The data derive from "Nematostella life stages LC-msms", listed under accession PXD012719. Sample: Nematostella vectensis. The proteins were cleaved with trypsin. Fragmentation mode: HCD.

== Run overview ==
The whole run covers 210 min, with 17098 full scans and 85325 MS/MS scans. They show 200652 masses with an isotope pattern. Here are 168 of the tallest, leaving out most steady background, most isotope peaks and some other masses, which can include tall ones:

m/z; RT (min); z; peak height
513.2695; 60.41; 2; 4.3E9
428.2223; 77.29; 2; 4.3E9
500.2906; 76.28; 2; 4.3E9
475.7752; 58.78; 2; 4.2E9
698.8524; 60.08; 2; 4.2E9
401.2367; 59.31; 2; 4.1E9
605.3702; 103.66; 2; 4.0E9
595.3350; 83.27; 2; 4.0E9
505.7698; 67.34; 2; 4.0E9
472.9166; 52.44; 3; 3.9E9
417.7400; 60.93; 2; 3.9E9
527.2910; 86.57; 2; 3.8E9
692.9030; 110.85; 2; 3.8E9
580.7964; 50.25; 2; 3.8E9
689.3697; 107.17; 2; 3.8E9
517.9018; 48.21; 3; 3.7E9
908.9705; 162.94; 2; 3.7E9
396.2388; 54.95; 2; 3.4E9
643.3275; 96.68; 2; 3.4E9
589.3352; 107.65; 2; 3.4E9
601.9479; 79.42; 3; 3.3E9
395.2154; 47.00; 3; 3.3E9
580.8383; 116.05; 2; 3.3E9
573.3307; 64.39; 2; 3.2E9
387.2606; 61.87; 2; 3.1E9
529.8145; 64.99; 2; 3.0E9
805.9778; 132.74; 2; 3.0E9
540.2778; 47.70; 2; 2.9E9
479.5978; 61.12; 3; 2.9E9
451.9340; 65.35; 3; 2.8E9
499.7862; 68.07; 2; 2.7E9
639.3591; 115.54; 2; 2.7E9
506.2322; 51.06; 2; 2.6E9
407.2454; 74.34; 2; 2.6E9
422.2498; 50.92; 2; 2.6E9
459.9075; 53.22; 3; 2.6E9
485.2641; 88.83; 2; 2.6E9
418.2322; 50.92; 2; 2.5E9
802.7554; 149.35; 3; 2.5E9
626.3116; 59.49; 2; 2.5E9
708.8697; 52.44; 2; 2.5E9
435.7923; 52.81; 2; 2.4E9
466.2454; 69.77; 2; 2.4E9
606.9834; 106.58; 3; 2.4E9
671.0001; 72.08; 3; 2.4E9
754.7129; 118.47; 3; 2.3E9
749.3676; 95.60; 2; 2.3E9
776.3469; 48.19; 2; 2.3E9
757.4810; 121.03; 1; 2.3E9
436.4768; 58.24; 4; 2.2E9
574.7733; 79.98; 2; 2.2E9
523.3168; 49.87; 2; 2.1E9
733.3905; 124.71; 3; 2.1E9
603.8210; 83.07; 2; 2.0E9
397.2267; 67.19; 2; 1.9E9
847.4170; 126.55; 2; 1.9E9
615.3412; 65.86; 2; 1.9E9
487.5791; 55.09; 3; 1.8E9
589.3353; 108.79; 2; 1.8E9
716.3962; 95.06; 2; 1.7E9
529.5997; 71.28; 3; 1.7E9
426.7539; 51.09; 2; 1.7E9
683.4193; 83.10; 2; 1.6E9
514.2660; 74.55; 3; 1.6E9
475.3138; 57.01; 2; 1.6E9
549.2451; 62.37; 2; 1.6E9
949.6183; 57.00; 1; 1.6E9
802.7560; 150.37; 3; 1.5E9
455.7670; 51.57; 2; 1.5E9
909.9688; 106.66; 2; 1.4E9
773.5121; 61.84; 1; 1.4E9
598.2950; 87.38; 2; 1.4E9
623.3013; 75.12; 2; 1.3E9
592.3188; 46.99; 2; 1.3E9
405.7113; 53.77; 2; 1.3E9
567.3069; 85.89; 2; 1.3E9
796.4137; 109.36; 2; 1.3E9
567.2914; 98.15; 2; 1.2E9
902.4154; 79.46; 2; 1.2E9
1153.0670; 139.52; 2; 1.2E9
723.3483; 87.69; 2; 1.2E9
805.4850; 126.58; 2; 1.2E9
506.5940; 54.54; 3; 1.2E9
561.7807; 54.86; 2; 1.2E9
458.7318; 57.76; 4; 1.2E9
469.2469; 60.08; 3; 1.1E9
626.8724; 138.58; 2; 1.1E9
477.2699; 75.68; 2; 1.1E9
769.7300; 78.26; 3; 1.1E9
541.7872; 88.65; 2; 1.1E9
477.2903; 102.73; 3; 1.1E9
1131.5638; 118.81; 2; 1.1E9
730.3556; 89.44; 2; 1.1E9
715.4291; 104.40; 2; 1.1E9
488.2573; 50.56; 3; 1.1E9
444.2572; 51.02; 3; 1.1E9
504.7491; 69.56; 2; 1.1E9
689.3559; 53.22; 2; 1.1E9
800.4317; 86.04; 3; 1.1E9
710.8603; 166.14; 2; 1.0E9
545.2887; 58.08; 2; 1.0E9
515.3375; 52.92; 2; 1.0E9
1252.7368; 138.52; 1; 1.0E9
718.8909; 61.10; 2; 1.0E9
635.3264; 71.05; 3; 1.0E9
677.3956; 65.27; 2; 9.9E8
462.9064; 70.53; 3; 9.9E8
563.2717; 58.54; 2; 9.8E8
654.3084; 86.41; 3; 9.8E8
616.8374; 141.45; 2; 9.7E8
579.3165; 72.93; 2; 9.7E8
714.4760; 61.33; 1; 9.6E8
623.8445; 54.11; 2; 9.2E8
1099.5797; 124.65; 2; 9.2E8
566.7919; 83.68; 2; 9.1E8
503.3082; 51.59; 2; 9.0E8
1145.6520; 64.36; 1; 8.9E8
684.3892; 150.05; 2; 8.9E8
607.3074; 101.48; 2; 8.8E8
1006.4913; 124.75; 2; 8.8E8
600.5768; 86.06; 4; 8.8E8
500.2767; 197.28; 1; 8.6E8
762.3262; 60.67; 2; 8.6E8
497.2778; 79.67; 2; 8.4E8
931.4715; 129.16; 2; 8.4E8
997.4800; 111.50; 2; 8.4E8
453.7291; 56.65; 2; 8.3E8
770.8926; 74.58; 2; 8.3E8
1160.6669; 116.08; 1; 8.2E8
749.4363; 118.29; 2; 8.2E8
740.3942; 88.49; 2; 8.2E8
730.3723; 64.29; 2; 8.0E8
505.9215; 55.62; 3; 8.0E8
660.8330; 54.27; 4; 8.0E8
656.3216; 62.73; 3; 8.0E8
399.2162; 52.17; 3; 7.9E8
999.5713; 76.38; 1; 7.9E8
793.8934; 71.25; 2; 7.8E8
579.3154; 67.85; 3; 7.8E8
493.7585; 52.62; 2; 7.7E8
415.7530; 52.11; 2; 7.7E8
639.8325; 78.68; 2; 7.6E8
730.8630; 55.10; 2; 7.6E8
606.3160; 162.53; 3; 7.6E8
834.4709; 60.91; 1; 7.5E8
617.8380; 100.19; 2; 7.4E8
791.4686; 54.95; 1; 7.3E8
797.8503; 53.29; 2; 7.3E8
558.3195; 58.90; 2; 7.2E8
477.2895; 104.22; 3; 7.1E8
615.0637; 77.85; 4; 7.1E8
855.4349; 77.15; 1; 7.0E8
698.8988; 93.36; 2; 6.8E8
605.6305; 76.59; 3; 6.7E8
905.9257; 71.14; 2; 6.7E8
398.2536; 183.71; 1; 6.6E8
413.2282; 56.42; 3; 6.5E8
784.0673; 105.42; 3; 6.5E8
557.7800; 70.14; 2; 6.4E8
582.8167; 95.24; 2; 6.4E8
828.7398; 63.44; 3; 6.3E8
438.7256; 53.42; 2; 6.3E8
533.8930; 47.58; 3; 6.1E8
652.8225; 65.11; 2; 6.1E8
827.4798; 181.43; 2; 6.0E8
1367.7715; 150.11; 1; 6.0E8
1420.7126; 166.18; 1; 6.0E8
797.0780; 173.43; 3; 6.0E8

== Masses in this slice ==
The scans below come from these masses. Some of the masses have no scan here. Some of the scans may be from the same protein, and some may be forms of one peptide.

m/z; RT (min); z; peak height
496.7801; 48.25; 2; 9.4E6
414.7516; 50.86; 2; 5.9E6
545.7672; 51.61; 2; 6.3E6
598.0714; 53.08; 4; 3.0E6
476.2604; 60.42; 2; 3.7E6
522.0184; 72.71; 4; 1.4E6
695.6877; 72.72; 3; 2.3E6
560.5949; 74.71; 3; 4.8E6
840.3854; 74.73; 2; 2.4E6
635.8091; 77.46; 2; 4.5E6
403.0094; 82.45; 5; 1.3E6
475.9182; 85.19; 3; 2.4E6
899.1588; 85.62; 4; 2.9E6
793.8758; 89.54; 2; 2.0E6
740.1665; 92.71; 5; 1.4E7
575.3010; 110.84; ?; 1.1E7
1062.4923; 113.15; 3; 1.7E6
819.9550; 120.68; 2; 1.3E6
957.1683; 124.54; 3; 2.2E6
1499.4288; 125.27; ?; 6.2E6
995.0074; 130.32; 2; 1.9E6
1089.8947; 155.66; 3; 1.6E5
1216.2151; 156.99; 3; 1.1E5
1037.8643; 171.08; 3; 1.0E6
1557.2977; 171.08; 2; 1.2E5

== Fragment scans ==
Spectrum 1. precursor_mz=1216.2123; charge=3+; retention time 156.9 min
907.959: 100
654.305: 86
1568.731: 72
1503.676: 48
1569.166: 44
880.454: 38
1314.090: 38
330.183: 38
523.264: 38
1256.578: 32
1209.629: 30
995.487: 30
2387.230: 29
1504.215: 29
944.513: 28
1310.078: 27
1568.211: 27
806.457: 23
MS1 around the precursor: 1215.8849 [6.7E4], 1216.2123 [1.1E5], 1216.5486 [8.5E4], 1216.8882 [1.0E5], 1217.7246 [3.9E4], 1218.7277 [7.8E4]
Candidate: ISFYMTNYGEEATHFGSAAALEMEDLIMGQYR picked at isotope +1, probability 45%; else ISFYMTN[Deamidated]YGEEATHFGSAAALEMEDLIMGQYR, probability 15%
Protein: 2-oxoisovalerate dehydrogenase subunit alpha (NEMVEDRAFT_v1g183894, A7RZV6), if the peptide is right
Annotation (first sequence): 523.264: y_4+ | 654.305: y_5+ | 880.454: y_7+ | 995.487: y_8+ | 1568.731: y_13+ | 1568.211: y_28++ | 330.183: b_3-H2O+

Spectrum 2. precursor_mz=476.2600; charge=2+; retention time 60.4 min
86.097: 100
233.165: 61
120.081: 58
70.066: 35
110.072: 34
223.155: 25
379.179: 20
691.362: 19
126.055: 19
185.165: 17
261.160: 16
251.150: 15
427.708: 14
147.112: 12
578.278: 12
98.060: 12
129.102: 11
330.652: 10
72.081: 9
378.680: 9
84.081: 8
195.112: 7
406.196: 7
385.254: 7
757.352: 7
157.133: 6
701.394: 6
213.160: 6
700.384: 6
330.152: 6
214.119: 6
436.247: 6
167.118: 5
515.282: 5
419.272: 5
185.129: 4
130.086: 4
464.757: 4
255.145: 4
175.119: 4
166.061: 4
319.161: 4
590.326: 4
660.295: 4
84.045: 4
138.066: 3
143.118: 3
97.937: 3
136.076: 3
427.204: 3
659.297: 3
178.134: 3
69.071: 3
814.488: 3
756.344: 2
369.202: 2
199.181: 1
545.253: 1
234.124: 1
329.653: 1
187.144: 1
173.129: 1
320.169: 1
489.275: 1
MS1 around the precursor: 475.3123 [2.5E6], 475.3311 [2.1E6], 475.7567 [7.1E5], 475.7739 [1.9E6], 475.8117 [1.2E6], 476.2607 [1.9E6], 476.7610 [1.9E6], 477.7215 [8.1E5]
Candidate: FILTASGDK, probability 98%
Protein: Actin-interacting protein 1 (NEMVEDRAFT_v1g164461, A7RZB4)
Annotation: 147.112: y_1+ | 319.161: y_3+ | 406.196: y_4+ | 578.278: y_6+ | 691.362: y_7+ | 261.160: b_2+ | 129.102: y_1-H2O+ | 130.086: y_1-NH3+ | 233.165: a_2+ | 84.081: K-NH3 immonium | 86.097: L/I immonium | 120.081: F immonium

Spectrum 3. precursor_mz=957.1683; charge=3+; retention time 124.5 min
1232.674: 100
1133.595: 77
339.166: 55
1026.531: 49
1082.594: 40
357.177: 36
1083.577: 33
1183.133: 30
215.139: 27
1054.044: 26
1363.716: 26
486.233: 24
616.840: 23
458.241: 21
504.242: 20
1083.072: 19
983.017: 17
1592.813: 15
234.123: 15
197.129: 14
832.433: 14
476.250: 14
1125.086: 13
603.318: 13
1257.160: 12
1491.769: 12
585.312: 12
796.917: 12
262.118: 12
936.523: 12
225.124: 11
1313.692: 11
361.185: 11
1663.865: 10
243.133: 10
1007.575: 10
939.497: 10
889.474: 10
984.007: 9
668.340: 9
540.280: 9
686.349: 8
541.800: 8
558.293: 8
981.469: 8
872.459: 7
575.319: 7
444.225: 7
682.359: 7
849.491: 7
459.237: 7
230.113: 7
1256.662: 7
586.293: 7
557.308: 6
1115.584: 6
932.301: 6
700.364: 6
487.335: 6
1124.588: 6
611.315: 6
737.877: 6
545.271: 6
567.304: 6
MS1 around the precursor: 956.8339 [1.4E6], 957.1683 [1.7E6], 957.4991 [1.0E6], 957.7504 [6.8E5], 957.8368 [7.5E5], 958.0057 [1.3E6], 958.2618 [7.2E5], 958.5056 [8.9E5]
Candidate: ELNFVTISSTLATQMPQASGAAYALKR picked at isotope +1, probability 99%
Protein: 2-oxoisovalerate dehydrogenase subunit alpha (NEMVEDRAFT_v1g183894, A7RZV6)
Annotation: 487.335: y_4+ | 849.491: y_8+ | 936.523: y_9+ | 1007.575: y_10+ | 1232.674: y_12+ | 616.840: y_12++ | 1363.716: y_13+ | 682.359: y_13++ | 1491.769: y_14+ | 1592.813: y_15+ | 796.917: y_15++ | 1663.865: y_16+ | 832.433: y_16++ | 939.497: y_18++ | 983.017: y_19++ | 1026.531: y_20++ | 1083.072: y_21++ | 1133.595: y_22++ | 1183.133: y_23++ | 1256.662: y_24++ | 1313.692: y_25++ | 243.133: b_2+ | 357.177: b_3+ | 504.242: b_4+ | 603.318: b_5+ | 737.877: y_14-NH3++ | 1124.588: y_22-H2O++ | 1125.086: y_22-NH3++ | 225.124: b_2-H2O+ | 339.166: b_3-H2O+ | 486.233: b_4-H2O+ | 585.312: b_5-H2O+ | 586.293: b_5-NH3+ | 686.349: b_6-H2O+ | 215.139: a_2+ | 476.250: a_4+ | 575.319: a_5+ | 230.113: internal TQ | 234.123: internal NF-CO | 262.118: internal NF | 361.185: internal NFV | 1083.577: y_21++ isotope | 1257.160: y_24++ isotope

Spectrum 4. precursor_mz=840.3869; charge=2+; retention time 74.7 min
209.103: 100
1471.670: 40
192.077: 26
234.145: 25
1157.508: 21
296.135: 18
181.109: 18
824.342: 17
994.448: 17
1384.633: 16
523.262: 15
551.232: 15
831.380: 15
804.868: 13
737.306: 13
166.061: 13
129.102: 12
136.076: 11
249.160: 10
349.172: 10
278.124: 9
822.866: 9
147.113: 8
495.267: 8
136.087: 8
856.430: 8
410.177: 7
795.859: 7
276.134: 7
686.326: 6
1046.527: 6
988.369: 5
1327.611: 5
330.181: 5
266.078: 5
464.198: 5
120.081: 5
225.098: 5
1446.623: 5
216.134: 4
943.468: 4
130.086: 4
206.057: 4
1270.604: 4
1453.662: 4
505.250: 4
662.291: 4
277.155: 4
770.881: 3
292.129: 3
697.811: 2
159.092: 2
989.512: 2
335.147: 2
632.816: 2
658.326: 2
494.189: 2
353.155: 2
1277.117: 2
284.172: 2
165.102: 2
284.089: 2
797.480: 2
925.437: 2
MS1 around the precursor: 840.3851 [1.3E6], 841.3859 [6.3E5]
Candidate: AHSGGIYGLSWSDDSK, probability 99%
Protein: Actin-interacting protein 1 (NEMVEDRAFT_v1g164461, A7RZB4)
Annotation: 147.113: y_1+ | 234.145: y_2+ | 349.172: y_3+ | 464.198: y_4+ | 551.232: y_5+ | 737.306: y_6+ | 824.342: y_7+ | 994.448: y_9+ | 1157.508: y_10+ | 1270.604: y_11+ | 1327.611: y_12+ | 1384.633: y_13+ | 1471.670: y_14+ | 804.868: y_15++ | 209.103: b_2+ | 296.135: b_3+ | 353.155: b_4+ | 410.177: b_5+ | 523.262: b_6+ | 686.326: b_7+ | 856.430: b_9+ | 943.468: b_10+ | 1446.623: b_14+ | 129.102: y_1-H2O+ | 130.086: y_1-NH3+ | 216.134: y_2-H2O+ | 1453.662: y_14-H2O+ | 795.859: y_15-H2O++ | 278.124: b_3-H2O+ | 335.147: b_4-H2O+ | 505.250: b_6-H2O+ | 181.109: a_2+ | 495.267: a_6+ | 658.326: a_7+ | 831.380: prec-H2O++ | 225.098: internal HS | 249.160: internal IY-CO | 277.155: internal IY | 136.076: Y immonium | 159.092: W immonium

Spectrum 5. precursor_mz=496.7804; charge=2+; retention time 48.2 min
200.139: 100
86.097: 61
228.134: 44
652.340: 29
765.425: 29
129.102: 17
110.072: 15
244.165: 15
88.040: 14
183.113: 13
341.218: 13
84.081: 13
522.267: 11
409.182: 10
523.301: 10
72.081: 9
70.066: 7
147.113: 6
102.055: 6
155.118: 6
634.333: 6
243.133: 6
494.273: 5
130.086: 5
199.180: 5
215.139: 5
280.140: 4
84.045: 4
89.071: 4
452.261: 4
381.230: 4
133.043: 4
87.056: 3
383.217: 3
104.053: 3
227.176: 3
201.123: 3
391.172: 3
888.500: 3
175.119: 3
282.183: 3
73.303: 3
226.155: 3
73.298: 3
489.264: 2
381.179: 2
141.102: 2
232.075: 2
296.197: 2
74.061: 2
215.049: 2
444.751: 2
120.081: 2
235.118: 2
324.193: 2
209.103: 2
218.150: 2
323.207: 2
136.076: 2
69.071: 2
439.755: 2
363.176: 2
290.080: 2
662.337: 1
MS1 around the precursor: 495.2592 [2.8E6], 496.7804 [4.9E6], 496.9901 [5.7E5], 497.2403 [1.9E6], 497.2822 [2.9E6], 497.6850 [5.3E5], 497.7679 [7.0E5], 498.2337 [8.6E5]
Candidate: NLIEAAHPK, probability 99%
Protein: Actin-interacting protein 1 (NEMVEDRAFT_v1g164461, A7RZB4)
Annotation: 147.113: y_1+ | 244.165: y_2+ | 452.261: y_4+ | 523.301: y_5+ | 652.340: y_6+ | 765.425: y_7+ | 383.217: y_7++ | 439.755: y_8++ | 228.134: b_2+ | 341.218: b_3+ | 129.102: y_1-H2O+ | 130.086: y_1-NH3+ | 226.155: y_2-H2O+ | 634.333: y_6-H2O+ | 323.207: b_3-H2O+ | 324.193: b_3-NH3+ | 87.056: a_1+ | 200.139: a_2+ | 199.180: internal LI-CO | 209.103: internal AH | 215.139: internal IE-CO | 227.176: internal LI | 235.118: internal HP | 243.133: internal IE | 280.140: internal AAH | 409.182: internal EAAH | 70.066: P immonium | 84.045: E-H2O immonium | 84.081: K-NH3 immonium | 86.097: L/I immonium | 102.055: E immonium | 110.072: H immonium

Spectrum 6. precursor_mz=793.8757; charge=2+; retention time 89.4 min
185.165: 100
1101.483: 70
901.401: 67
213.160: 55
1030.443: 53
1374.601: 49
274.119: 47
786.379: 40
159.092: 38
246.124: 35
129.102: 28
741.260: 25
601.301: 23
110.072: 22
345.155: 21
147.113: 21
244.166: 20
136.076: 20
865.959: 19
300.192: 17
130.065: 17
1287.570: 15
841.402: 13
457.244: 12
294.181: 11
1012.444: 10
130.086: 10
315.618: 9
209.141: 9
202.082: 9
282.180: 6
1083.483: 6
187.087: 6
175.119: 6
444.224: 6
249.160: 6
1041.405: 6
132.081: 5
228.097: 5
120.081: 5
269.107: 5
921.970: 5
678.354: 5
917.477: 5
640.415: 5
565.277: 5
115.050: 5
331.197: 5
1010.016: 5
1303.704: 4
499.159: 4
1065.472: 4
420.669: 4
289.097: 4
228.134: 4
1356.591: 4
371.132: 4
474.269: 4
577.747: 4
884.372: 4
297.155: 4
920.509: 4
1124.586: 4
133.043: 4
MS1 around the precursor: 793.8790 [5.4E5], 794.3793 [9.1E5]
Candidate: IVSWAEN[Deamidated]GQGSYFK, probability 99%
Protein: Actin-interacting protein 1 (NEMVEDRAFT_v1g164461, A7RZB4)
Annotation: 147.113: y_1+ | 294.181: y_2+ | 457.244: y_3+ | 601.301: y_5+ | 786.379: y_7+ | 901.401: y_8+ | 1030.443: y_9+ | 1101.483: y_10+ | 1287.570: y_11+ | 1374.601: y_12+ | 213.160: b_2+ | 300.192: b_3+ | 129.102: y_1-H2O+ | 130.086: y_1-NH3+ | 884.372: y_8-NH3+ | 1012.444: y_9-H2O+ | 1083.483: y_10-H2O+ | 1356.591: y_12-H2O+ | 282.180: b_3-H2O+ | 185.165: a_2+ | 246.124: internal SW-CO | 274.119: internal SW | 345.155: internal SWA | 444.224: internal VSWA | 120.081: F immonium | 136.076: Y immonium | 159.092: W immonium

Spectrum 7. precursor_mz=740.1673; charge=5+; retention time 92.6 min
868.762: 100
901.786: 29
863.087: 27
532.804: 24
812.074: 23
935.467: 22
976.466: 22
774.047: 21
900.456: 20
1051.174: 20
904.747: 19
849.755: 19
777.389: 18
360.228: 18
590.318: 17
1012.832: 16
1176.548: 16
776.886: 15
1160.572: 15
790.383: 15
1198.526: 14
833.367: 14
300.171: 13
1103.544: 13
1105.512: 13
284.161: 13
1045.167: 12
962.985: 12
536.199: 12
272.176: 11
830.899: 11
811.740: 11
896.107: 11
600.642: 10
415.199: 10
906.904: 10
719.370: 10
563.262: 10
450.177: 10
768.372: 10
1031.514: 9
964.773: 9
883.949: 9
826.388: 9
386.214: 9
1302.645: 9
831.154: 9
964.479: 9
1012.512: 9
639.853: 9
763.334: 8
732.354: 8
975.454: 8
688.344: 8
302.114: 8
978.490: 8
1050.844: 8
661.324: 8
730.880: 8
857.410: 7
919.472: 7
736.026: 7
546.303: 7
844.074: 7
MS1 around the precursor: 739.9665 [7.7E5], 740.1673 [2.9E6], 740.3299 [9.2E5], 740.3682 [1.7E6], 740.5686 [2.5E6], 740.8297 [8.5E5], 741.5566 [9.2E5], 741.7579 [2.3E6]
Candidate: VFLWDSGSTVGNLNGSHSATINC[Carbamidomethyl]VDYKPTRPFR picked at isotope +1, probability 95%
Protein: Actin-interacting protein 1 (NEMVEDRAFT_v1g164461, A7RZB4)
Annotation: 532.804: y_8++ | 590.318: y_9++ | 639.853: y_10++ | 776.886: y_12++ | 883.949: y_14++ | 919.472: y_15++ | 962.985: y_16++ | 1031.514: y_17++ | 1103.544: y_19++ | 736.026: y_19+++ | 1160.572: y_20++ | 774.047: y_20+++ | 811.740: y_21+++ | 849.755: y_22+++ | 1302.645: y_23++ | 868.762: y_23+++ | 901.786: y_24+++ | 935.467: y_25+++ | 964.479: y_26+++ | 1050.844: y_29+++ | 360.228: b_3+ | 546.303: b_4+ | 768.372: y_12-NH3++ | 975.454: b_9-H2O+ | 272.176: internal LW-CO | 300.171: internal LW | 302.114: internal WD | 415.199: internal LWD | 777.389: y_12++ isotope | 812.074: y_21+++ isotope | 976.466: b_9-H2O+ isotope | 1051.174: y_29+++ isotope

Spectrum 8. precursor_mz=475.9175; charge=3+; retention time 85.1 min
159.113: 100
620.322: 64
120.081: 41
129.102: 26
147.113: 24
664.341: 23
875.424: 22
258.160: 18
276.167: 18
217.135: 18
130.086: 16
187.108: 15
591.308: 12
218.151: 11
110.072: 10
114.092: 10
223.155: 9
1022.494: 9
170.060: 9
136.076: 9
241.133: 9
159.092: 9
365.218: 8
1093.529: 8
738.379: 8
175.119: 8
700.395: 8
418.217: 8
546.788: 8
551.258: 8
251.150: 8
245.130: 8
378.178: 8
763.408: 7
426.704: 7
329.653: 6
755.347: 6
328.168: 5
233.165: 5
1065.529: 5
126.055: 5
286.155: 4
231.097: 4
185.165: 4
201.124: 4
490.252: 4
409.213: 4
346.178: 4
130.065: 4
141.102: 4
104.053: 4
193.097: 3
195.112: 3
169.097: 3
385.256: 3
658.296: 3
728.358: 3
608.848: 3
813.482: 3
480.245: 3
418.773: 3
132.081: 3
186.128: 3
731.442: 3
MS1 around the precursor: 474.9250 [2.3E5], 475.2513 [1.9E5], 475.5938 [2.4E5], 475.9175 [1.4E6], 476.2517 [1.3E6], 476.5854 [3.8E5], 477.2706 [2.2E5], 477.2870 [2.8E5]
Candidate: SVFIRDVEDFAK, probability 99%
Protein: Actin-interacting protein 1 (NEMVEDRAFT_v1g164461, A7RZB4)
Annotation: 147.113: y_1+ | 218.151: y_2+ | 365.218: y_3+ | 480.245: y_4+ | 546.788: y_9++ | 620.322: y_10++ | 187.108: b_2+ | 129.102: y_1-H2O+ | 130.086: y_1-NH3+ | 201.124: y_2-NH3+ | 169.097: b_2-H2O+ | 159.113: a_2+ | 120.081: F immonium

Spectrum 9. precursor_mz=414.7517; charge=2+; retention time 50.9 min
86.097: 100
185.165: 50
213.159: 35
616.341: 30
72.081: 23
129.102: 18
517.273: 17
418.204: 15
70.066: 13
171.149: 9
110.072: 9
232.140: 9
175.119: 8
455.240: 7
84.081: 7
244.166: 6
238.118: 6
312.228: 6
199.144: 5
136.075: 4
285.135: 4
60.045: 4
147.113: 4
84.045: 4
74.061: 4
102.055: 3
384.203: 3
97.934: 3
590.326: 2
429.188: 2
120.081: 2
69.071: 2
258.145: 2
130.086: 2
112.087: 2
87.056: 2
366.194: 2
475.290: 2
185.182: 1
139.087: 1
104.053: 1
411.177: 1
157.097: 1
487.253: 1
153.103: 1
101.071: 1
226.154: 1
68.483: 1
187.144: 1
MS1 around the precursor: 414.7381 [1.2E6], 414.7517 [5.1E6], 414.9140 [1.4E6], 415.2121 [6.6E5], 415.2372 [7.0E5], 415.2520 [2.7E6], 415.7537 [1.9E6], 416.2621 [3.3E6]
Candidate: IVVVGEGR, probability 98%
Protein: Actin-interacting protein 1 (NEMVEDRAFT_v1g164461, A7RZB4)
Annotation: 175.119: y_1+ | 232.140: y_2+ | 418.204: y_4+ | 517.273: y_5+ | 616.341: y_6+ | 213.159: b_2+ | 312.228: b_3+ | 185.165: a_2+ | 129.102: internal VG-CO | 157.097: internal VG | 171.149: internal VV-CO | 199.144: internal VV | 72.081: V immonium | 84.045: E-H2O immonium | 86.097: L/I immonium | 102.055: E immonium | 112.087: R-NH3 immonium

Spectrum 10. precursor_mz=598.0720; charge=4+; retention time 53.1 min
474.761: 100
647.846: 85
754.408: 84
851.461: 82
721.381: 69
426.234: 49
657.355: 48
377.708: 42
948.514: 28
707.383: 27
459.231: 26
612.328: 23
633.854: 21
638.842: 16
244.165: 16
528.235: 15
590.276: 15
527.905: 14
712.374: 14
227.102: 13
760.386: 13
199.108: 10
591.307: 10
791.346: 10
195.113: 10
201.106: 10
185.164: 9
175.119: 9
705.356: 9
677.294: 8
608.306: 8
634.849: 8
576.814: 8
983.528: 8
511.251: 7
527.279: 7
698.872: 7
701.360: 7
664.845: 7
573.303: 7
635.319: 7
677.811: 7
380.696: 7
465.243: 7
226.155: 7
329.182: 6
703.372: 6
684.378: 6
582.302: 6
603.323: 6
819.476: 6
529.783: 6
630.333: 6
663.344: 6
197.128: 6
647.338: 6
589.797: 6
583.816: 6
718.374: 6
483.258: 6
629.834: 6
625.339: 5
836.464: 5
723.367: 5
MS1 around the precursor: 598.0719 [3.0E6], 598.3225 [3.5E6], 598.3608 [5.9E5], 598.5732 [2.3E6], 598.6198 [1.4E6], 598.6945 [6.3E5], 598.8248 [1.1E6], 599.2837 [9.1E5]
Candidate: STNRPKPAGGSIGAFPPPPGSTAPK, probability 99%
Protein: NECAP PHear domain-containing protein (NEMVEDRAFT_v1g171064, A7SIZ0)
Annotation: 244.165: y_2+ | 657.355: y_7+ | 329.182: y_7++ | 754.408: y_8+ | 377.708: y_8++ | 851.461: y_9+ | 426.234: y_9++ | 948.514: y_10+ | 474.761: y_10++ | 459.231: b_4+ | 684.378: b_6+ | 527.279: b_11++ | 583.816: b_12++ | 612.328: b_13++ | 647.846: b_14++ | 721.381: b_15++ | 226.155: y_2-H2O+ | 703.372: y_15-H2O++ | 603.323: b_13-H2O++ | 638.842: b_14-H2O++ | 195.113: internal PP | 483.258: internal PAGGSI | 511.251: internal PPGSTA

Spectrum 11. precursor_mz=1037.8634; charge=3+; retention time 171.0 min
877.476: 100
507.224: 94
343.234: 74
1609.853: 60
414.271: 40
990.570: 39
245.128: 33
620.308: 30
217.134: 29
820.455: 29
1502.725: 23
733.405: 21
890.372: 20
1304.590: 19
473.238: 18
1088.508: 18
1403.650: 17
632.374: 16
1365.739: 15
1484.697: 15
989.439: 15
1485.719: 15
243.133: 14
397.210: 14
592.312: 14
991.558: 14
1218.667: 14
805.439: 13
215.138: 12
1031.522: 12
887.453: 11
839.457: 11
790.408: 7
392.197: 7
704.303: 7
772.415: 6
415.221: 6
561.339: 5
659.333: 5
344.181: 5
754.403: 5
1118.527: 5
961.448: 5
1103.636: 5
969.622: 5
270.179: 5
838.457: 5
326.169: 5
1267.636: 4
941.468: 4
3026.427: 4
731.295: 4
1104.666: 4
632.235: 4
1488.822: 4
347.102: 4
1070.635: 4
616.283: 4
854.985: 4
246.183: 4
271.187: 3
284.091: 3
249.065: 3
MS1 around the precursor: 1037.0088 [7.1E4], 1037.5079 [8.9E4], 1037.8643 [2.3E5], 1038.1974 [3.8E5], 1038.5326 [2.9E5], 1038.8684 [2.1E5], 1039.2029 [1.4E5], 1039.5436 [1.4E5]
Candidate: IETAPFLDAC[Carbamidomethyl]GEVVPFFDLLGSTAFAPVK, probability 99%
Protein: Glycolipid transfer protein domain-containing protein (NEMVEDRAFT_v1g166581, A7S549)
Annotation: 246.183: y_2+ | 343.234: y_3+ | 414.271: y_4+ | 561.339: y_5+ | 632.374: y_6+ | 820.455: y_8+ | 877.476: y_9+ | 990.570: y_10+ | 1103.636: y_11+ | 1218.667: y_12+ | 1365.739: y_13+ | 1609.853: y_15+ | 805.439: y_15++ | 854.985: y_16++ | 243.133: b_2+ | 344.181: b_3+ | 415.221: b_4+ | 659.333: b_6+ | 772.415: b_7+ | 887.453: b_8+ | 1118.527: b_10+ | 1304.590: b_12+ | 1403.650: b_13+ | 1502.725: b_14+ | 326.169: b_3-H2O+ | 397.210: b_4-H2O+ | 754.403: b_7-H2O+ | 1484.697: b_14-H2O+ | 215.138: a_2+ | 217.134: internal PF-CO | 245.128: internal PF | 347.102: internal DAC[Carbamidomethyl] | 392.197: internal PFF | 473.238: internal PFLD | 507.224: internal PFFD | 620.308: internal PFFDL | 704.303: internal PFLDAC[Carbamidomethyl]

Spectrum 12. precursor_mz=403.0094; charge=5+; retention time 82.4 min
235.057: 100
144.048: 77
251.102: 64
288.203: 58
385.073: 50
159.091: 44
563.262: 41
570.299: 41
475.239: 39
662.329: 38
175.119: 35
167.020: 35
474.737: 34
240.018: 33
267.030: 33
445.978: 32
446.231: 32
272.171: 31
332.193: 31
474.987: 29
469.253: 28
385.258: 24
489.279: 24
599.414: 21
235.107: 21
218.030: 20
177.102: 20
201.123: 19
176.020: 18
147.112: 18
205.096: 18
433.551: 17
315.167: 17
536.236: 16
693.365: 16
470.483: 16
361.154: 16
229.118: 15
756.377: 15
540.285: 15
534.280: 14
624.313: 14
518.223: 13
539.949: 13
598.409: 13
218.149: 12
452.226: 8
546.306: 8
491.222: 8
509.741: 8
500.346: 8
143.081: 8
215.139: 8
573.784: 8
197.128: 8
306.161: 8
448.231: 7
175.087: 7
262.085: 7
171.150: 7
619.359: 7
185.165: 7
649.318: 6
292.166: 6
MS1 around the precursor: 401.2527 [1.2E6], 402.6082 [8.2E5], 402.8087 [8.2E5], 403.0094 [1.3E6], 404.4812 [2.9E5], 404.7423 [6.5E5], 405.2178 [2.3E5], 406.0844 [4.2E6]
Candidate: IDYKEITKDFWTHNAK picked at isotope +2, probability 99%
Protein: Actin-interacting protein 1 (NEMVEDRAFT_v1g164461, A7RZB4)
Annotation: 147.112: y_1+ | 218.149: y_2+ | 332.193: y_3+ | 469.253: y_4+ | 570.299: y_5+ | 756.377: y_6+ | 452.226: y_7++ | 509.741: y_8++ | 573.784: y_9++ | 624.313: y_10++ | 539.949: y_13+++ | 229.118: b_2+ | 649.318: b_5+ | 315.167: y_3-NH3+ | 201.123: a_2+ | 536.236: internal DYKE | 159.091: W immonium | 540.285: y_13+++ isotope

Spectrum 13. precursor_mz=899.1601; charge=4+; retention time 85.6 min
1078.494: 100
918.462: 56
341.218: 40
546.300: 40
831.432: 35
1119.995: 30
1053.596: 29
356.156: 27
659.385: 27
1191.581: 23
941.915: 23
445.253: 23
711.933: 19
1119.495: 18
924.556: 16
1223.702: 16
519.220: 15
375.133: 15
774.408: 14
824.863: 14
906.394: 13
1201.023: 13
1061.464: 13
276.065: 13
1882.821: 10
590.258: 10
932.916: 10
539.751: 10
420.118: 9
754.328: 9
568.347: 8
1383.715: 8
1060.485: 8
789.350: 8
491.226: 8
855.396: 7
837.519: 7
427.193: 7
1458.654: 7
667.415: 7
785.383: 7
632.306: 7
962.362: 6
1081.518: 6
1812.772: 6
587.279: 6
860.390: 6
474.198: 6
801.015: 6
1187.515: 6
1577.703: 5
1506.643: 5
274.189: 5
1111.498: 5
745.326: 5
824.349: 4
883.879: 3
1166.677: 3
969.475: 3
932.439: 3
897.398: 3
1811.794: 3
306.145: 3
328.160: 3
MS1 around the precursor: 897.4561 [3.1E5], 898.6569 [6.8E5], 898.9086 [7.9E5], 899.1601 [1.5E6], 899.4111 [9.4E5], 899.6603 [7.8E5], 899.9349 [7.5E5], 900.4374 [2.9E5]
Candidate: C[Carbamidomethyl]DVYTDHAKDTTVAAYAPSGNYIC[Carbamidomethyl]SGDITGNVR picked at isotope +2, probability 99%
Protein: Actin-interacting protein 1 (NEMVEDRAFT_v1g164461, A7RZB4)
Annotation: 274.189: y_2+ | 445.253: y_4+ | 546.300: y_5+ | 659.385: y_6+ | 774.408: y_7+ | 831.432: y_8+ | 918.462: y_9+ | 1078.494: y_10+ | 539.751: y_10++ | 1191.581: y_11+ | 855.396: y_16++ | 276.065: b_2+ | 375.133: b_3+ | 962.362: b_8+ | 1506.643: b_13+ | 1577.703: b_14+ | 789.350: b_14++ | 824.863: b_15++ | 1811.794: b_16+ | 906.394: b_16++ | 1882.821: b_17+ | 941.915: b_17++ | 1119.495: b_21++ | 1201.023: b_22++ | 801.015: b_22+++ | 1060.485: y_10-H2O+ | 1061.464: y_10-NH3+ | 587.279: y_11-H2O++ | 745.326: b_13-NH3++ | 897.398: b_16-H2O++ | 932.916: b_17-H2O++ | 306.145: internal AAY | 356.156: internal PSGN | 420.118: internal C[Carbamidomethyl]SGD | 519.220: internal PSGNY | 632.306: internal PSGNYI | 1119.995: b_21++ isotope

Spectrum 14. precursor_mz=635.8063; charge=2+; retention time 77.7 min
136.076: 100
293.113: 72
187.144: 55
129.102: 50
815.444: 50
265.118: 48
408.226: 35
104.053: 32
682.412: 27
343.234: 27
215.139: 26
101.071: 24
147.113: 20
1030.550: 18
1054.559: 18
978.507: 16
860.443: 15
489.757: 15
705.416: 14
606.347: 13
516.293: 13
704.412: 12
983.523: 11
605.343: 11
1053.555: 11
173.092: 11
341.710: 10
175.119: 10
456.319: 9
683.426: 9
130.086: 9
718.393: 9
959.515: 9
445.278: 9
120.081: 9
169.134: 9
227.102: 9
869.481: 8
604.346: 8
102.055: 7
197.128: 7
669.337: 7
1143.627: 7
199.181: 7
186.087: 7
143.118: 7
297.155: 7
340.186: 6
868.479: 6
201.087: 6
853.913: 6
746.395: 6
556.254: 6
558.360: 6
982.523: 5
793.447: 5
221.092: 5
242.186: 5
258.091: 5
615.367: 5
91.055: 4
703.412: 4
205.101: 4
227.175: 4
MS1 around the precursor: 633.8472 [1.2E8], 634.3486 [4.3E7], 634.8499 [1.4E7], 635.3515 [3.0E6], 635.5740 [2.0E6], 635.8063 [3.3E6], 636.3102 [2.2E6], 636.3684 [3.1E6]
Candidate: YEYPC[Carbamidomethyl]IGGAIK, probability 90%
Protein: Actin-interacting protein 1 (NEMVEDRAFT_v1g164461, A7RZB4)
Annotation: 147.113: y_1+ | 445.278: y_5+ | 558.360: y_6+ | 718.393: y_7+ | 815.444: y_8+ | 408.226: y_8++ | 978.507: y_9+ | 489.757: y_9++ | 293.113: b_2+ | 129.102: y_1-H2O+ | 130.086: y_1-NH3+ | 242.186: y_2-H2O+ | 265.118: a_2+ | 186.087: internal GGA | 556.254: internal PC[Carbamidomethyl]IGGA | 102.055: E immonium | 136.076: Y immonium

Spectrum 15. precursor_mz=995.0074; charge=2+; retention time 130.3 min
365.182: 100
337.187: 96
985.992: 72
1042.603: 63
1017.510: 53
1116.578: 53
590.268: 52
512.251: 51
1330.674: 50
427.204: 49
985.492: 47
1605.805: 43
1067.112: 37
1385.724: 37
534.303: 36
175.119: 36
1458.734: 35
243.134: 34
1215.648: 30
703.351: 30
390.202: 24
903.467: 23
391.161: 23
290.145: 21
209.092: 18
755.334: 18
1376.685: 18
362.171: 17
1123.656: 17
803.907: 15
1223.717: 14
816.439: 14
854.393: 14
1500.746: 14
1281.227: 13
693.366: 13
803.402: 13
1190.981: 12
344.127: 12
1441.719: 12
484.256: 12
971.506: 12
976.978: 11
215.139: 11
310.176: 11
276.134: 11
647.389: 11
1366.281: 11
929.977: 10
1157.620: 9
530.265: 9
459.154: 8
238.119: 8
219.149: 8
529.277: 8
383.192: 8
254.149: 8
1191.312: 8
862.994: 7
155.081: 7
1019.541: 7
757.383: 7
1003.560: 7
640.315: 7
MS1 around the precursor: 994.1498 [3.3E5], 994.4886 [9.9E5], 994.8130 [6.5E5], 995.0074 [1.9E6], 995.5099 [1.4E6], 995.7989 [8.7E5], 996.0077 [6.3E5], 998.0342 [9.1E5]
Candidate: LEFVDPMDPQGIIPVYR, probability 98%
Protein: 2-oxoisovalerate dehydrogenase subunit alpha (NEMVEDRAFT_v1g183894, A7RZV6)
Annotation: 175.119: y_1+ | 534.303: y_4+ | 647.389: y_5+ | 1042.603: y_9+ | 1157.620: y_10+ | 1385.724: y_12+ | 693.366: y_12++ | 1500.746: y_13+ | 243.134: b_2+ | 390.202: b_3+ | 215.139: a_2+ | 344.127: internal DPM | 362.171: internal FVD | 459.154: internal DPMD
Likely co-fragmented peptide: EPGVFQDVVNSLLYHDR [z=2] - 290.145: y_2+ | 383.192: b_4+ | 427.204: y_3+ | 530.265: b_5+ | 590.268: y_4+ | 703.351: y_5+ | 816.439: y_6+ | 903.467: y_7+ | 1017.510: y_8+ | 1116.578: y_9+ | 1215.648: y_10+ | 1330.674: y_11+ | 1458.734: y_12+ | 1605.805: y_13+

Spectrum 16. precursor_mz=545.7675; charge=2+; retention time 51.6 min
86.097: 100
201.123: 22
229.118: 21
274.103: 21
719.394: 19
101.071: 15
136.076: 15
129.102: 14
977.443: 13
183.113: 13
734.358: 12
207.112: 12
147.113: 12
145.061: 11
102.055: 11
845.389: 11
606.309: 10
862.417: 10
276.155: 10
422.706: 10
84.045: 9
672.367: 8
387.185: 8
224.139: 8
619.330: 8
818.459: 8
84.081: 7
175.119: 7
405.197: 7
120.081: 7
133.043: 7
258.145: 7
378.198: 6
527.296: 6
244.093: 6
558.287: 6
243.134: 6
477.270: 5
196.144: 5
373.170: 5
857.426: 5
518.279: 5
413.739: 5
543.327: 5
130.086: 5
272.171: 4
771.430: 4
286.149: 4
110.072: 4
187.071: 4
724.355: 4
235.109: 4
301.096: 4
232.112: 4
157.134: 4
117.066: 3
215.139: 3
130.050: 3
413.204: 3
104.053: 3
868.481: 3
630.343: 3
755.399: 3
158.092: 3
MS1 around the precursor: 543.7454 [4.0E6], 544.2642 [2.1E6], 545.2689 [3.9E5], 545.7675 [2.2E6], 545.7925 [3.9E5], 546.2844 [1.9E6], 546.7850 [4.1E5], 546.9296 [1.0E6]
Candidate: LDQDTLEEK, probability 99%
Protein: Actin-interacting protein 1 (NEMVEDRAFT_v1g164461, A7RZB4)
Annotation: 147.113: y_1+ | 276.155: y_2+ | 405.197: y_3+ | 518.279: y_4+ | 619.330: y_5+ | 734.358: y_6+ | 862.417: y_7+ | 977.443: y_8+ | 229.118: b_2+ | 129.102: y_1-H2O+ | 130.086: y_1-NH3+ | 258.145: y_2-H2O+ | 387.185: y_3-H2O+ | 845.389: y_7-NH3+ | 422.706: y_7-H2O++ | 201.123: a_2+ | 215.139: internal TL | 243.134: internal LE | 244.093: internal DQ | 84.045: E-H2O immonium | 84.081: K-NH3 immonium | 86.097: L/I immonium | 101.071: Q immonium | 102.055: E immonium

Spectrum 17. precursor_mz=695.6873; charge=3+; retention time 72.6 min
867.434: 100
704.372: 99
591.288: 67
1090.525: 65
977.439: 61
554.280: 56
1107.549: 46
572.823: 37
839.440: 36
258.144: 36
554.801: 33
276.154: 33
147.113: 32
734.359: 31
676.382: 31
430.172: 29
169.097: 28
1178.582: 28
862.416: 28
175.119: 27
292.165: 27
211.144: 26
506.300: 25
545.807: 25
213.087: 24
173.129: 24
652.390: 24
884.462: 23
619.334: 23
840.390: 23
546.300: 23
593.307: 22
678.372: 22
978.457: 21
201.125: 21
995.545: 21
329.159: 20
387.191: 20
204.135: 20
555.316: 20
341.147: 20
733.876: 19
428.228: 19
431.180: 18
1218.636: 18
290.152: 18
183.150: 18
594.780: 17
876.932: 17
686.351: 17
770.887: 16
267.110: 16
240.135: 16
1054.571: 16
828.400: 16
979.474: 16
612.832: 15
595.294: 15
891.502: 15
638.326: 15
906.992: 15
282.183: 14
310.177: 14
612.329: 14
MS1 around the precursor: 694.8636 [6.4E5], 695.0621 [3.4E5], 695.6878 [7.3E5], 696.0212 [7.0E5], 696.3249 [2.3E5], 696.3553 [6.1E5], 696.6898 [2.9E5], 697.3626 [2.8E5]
Relative to scan 16, this peptide measures about 994.52 Da heavier. Shared peaks include scan 16's y_1+, y_2+, y_5+, y_6+, y_7+ and y_8+.
Candidate: RGDVYIYKLDQDTLEEK, probability 99%
Protein: Actin-interacting protein 1 (NEMVEDRAFT_v1g164461, A7RZB4)
Annotation: 147.113: y_1+ | 276.154: y_2+ | 619.334: y_5+ | 734.359: y_6+ | 862.416: y_7+ | 977.439: y_8+ | 1090.525: y_9+ | 1218.636: y_10+ | 329.159: b_3+ | 428.228: b_4+ | 591.288: b_5+ | 704.372: b_6+ | 867.434: b_7+ | 995.545: b_8+ | 554.801: b_9++ | 612.329: b_10++ | 733.876: b_12++ | 258.144: y_2-H2O+ | 387.191: y_3-H2O+ | 686.351: b_6-H2O+ | 545.807: b_9-H2O++ | 546.300: b_9-NH3++ | 676.382: a_6+ | 839.440: a_7+ | 292.165: internal YK | 612.832: b_10++ isotope

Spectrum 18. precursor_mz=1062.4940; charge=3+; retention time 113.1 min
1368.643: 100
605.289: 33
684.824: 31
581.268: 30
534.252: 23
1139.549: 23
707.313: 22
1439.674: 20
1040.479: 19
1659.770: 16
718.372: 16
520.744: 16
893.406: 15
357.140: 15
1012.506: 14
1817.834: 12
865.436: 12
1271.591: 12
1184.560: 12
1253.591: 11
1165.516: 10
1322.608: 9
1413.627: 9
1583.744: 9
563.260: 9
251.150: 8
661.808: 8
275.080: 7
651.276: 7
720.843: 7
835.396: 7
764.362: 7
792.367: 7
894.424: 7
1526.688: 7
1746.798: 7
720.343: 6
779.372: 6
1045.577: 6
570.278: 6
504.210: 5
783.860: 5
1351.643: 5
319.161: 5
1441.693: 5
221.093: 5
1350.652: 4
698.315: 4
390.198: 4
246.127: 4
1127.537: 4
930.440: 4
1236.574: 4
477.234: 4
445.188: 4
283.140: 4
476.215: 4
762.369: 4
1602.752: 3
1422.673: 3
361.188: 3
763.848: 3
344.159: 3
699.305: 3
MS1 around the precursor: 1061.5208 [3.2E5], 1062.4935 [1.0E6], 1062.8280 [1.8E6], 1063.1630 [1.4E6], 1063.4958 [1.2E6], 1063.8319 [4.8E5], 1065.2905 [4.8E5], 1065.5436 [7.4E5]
Candidate: HLNSEPTNFVNC[Carbamidomethyl]IGYAPSGDFFIAGSADGK, probability 99%
Protein: Actin-interacting protein 1 (NEMVEDRAFT_v1g164461, A7RZB4)
Annotation: 319.161: y_3+ | 390.198: y_4+ | 477.234: y_5+ | 534.252: y_6+ | 605.289: y_7+ | 718.372: y_8+ | 865.436: y_9+ | 1012.506: y_10+ | 1127.537: y_11+ | 1184.560: y_12+ | 1271.591: y_13+ | 1368.643: y_14+ | 684.824: y_14++ | 1439.674: y_15+ | 720.343: y_15++ | 1602.752: y_16+ | 1659.770: y_17+ | 251.150: b_2+ | 581.268: b_5+ | 779.372: b_7+ | 893.406: b_8+ | 1040.479: b_9+ | 520.744: b_9++ | 1139.549: b_10+ | 570.278: b_10++ | 1253.591: b_11+ | 1413.627: b_12+ | 707.313: b_12++ | 763.848: b_13++ | 792.367: b_14++ | 1746.798: b_15+ | 1817.834: b_16+ | 563.260: b_5-H2O+ | 1236.574: b_11-NH3+ | 698.315: b_12-H2O++ | 783.860: b_14-NH3++ | 221.093: internal GY | 275.080: internal NC[Carbamidomethyl] | 357.140: internal PSGD | 361.188: internal NFV | 445.188: internal NC[Carbamidomethyl]IG | 504.210: internal PSGDF | 651.276: internal PSGDFF | 720.843: y_15++ isotope

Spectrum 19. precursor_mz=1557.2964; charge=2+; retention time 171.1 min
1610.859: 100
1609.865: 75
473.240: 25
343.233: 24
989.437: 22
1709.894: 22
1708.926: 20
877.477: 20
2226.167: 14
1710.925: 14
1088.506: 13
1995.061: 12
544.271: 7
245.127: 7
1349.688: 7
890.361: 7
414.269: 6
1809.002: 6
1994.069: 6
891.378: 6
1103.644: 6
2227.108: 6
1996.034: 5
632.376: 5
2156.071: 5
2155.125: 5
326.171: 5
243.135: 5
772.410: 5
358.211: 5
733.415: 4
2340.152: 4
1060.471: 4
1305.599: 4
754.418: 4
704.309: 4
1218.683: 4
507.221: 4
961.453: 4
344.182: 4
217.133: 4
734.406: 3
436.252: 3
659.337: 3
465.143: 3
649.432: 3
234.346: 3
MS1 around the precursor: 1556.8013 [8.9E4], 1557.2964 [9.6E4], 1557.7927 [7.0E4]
Candidate: IETAPFLDAC[Carbamidomethyl]GEVVPFFDLLGSTAFAPVK picked at isotope +2, probability 99%
Protein: Glycolipid transfer protein domain-containing protein (NEMVEDRAFT_v1g166581, A7S549)
Annotation: 343.233: y_3+ | 414.269: y_4+ | 632.376: y_6+ | 733.415: y_7+ | 877.477: y_9+ | 1103.644: y_11+ | 1218.683: y_12+ | 1609.865: y_15+ | 1708.926: y_16+ | 1994.069: y_19+ | 2340.152: y_22+ | 243.135: b_2+ | 344.182: b_3+ | 659.337: b_6+ | 772.410: b_7+ | 326.171: b_3-H2O+ | 754.418: b_7-H2O+ | 358.211: internal PFL | 473.240: internal PFLD | 507.221: internal PFFD | 704.309: internal PFLDAC[Carbamidomethyl] | 1610.859: y_15+ isotope | 1995.061: y_19+ isotope

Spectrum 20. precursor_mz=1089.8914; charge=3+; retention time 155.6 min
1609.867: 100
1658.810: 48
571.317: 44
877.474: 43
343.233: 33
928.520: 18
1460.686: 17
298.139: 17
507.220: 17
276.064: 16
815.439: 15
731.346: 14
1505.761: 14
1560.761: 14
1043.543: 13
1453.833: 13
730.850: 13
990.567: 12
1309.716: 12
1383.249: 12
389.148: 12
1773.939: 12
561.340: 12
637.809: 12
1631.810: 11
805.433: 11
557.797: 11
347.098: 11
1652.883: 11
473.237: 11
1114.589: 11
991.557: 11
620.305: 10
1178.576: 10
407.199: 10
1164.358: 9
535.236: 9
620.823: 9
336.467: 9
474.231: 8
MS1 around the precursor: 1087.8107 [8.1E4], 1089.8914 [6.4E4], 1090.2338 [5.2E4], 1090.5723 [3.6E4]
Relative to scan 11, this peptide measures about 156.08 Da heavier. Recurring here: scan 11's y_3+, y_5+, y_9+, y_10+, y_15+ and y_15++. Shifted by that mass: scan 11's b_4+ to 571.317 (b_5+ here), b_7+ to 928.520 (b_8+ here), b_8+ to 1043.543 (b_9+ here), b_12+ to 1460.686 (b_13+ here), b_14+ to 1658.810 (b_15+ here).
Candidate: RIETAPFLDAC[Carbamidomethyl]GEVVPFFDLLGSTAFAPVK, probability 90%
Protein: Glycolipid transfer protein domain-containing protein (NEMVEDRAFT_v1g166581, A7S549)
Annotation: 343.233: y_3+ | 561.340: y_5+ | 877.474: y_9+ | 990.567: y_10+ | 1609.867: y_15+ | 805.433: y_15++ | 571.317: b_5+ | 815.439: b_7+ | 928.520: b_8+ | 1043.543: b_9+ | 1114.589: b_10+ | 557.797: b_10++ | 637.809: b_11++ | 1460.686: b_13+ | 730.850: b_13++ | 1658.810: b_15+ | 347.098: internal DAC[Carbamidomethyl] | 473.237: internal PFLD | 507.220: internal PFFD | 620.305: internal PFFDL | 731.346: b_13++ isotope

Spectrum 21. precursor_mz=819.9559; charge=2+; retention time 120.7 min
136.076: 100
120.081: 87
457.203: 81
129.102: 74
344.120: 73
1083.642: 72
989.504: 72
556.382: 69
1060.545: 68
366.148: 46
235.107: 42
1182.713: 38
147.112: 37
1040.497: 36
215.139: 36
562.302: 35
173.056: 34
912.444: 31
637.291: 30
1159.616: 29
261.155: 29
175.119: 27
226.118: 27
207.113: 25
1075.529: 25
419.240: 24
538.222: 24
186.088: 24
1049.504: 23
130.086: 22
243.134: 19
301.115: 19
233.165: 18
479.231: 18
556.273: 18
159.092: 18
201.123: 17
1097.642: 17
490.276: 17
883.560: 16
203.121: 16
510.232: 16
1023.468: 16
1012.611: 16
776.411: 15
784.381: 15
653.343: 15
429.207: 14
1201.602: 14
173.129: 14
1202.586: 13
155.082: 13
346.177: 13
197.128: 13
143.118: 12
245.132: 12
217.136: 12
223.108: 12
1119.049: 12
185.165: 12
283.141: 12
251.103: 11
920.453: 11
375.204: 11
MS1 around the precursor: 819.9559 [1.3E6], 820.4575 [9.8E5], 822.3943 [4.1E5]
Candidate: [Carbamyl]-EGNLVAEIVDPALKK, probability 90%
Protein: Actin-interacting protein 1 (NEMVEDRAFT_v1g164461, A7RZB4)
Annotation: 147.112: y_1+ | 556.382: y_5+ | 883.560: y_8+ | 1012.611: y_9+ | 1083.642: y_10+ | 1182.713: y_11+ | 173.056: b_1+ | 344.120: b_3+ | 457.203: b_4+ | 556.273: b_5+ | 129.102: y_1-H2O+ | 130.086: y_1-NH3+ | 429.207: a_4+

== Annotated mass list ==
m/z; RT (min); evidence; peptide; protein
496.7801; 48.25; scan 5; NLIEAAHPK; Actin-interacting protein 1 (A7RZB4)
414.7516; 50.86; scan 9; IVVVGEGR; Actin-interacting protein 1 (A7RZB4)
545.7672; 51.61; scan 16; LDQDTLEEK; Actin-interacting protein 1 (A7RZB4)
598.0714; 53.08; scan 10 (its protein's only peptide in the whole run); STNRPKPAGGSIGAFPPPPGSTAPK; NECAP PHear domain-containing protein (A7SIZ0) (rests on one peptide)
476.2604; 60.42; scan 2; FILTASGDK; Actin-interacting protein 1 (A7RZB4)
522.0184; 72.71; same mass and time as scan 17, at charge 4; RGDVYIYKLDQDTLEEK; Actin-interacting protein 1 (A7RZB4)
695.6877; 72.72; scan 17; RGDVYIYKLDQDTLEEK; Actin-interacting protein 1 (A7RZB4)
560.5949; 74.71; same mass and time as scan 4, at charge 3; AHSGGIYGLSWSDDSK; Actin-interacting protein 1 (A7RZB4)
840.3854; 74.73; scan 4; AHSGGIYGLSWSDDSK; Actin-interacting protein 1 (A7RZB4)
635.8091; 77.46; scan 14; YEYPC[Carbamidomethyl]IGGAIK; Actin-interacting protein 1 (A7RZB4)
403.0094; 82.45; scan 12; IDYKEITKDFWTHNAK picked at isotope +2; Actin-interacting protein 1 (A7RZB4)
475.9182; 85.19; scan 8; SVFIRDVEDFAK; Actin-interacting protein 1 (A7RZB4)
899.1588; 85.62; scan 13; C[Carbamidomethyl]DVYTDHAKDTTVAAYAPSGNYIC[Carbamidomethyl]SGDITGNVR picked at isotope +2; Actin-interacting protein 1 (A7RZB4)
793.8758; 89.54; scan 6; IVSWAEN[Deamidated]GQGSYFK; Actin-interacting protein 1 (A7RZB4)
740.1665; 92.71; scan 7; VFLWDSGSTVGNLNGSHSATINC[Carbamidomethyl]VDYKPTRPFR picked at isotope +1; Actin-interacting protein 1 (A7RZB4)
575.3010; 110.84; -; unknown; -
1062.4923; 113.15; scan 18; HLNSEPTNFVNC[Carbamidomethyl]IGYAPSGDFFIAGSADGK; Actin-interacting protein 1 (A7RZB4)
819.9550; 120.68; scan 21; [Carbamyl]-EGNLVAEIVDPALKK; Actin-interacting protein 1 (A7RZB4)
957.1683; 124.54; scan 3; ELNFVTISSTLATQMPQASGAAYALKR picked at isotope +1; 2-oxoisovalerate dehydrogenase subunit alpha (A7RZV6)
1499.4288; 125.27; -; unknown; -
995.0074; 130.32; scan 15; LEFVDPMDPQGIIPVYR; 2-oxoisovalerate dehydrogenase subunit alpha (A7RZV6)
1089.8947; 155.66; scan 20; RIETAPFLDAC[Carbamidomethyl]GEVVPFFDLLGSTAFAPVK; Glycolipid transfer protein domain-containing protein (A7S549)
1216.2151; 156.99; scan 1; ISFYMTNYGEEATHFGSAAALEMEDLIMGQYR picked at isotope +1 (only a guess); 2-oxoisovalerate dehydrogenase subunit alpha (A7RZV6), if the peptide is right
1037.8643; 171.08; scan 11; IETAPFLDAC[Carbamidomethyl]GEVVPFFDLLGSTAFAPVK; Glycolipid transfer protein domain-containing protein (A7S549)
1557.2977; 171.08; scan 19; IETAPFLDAC[Carbamidomethyl]GEVVPFFDLLGSTAFAPVK picked at isotope +2; Glycolipid transfer protein domain-containing protein (A7S549)

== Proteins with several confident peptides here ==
- Scans 2, 4, 5, 6, 7, 8, 9, 12, 13, 14, 16, 17, 18 and 21: 14 peptides of Actin-interacting protein 1 (NEMVEDRAFT_v1g164461, A7RZB4). These scans cover residues 39-83, 96-106, 117-124, 130-162, 184-213, 221-260, 348-361, 466-482, 518-533 and 567-575 of its 606 residues.
- Scans 3 and 15: 2 peptides of 2-oxoisovalerate dehydrogenase subunit alpha (NEMVEDRAFT_v1g183894, A7RZV6). These scans cover residues 62-78 and 197-223 of its 444 residues. Scan 1 may belong here too.
- Scans 11, 19 and 20: 2 peptides of Glycolipid transfer protein domain-containing protein (NEMVEDRAFT_v1g166581, A7S549). These scans cover residues 19-48 of its 203 residues.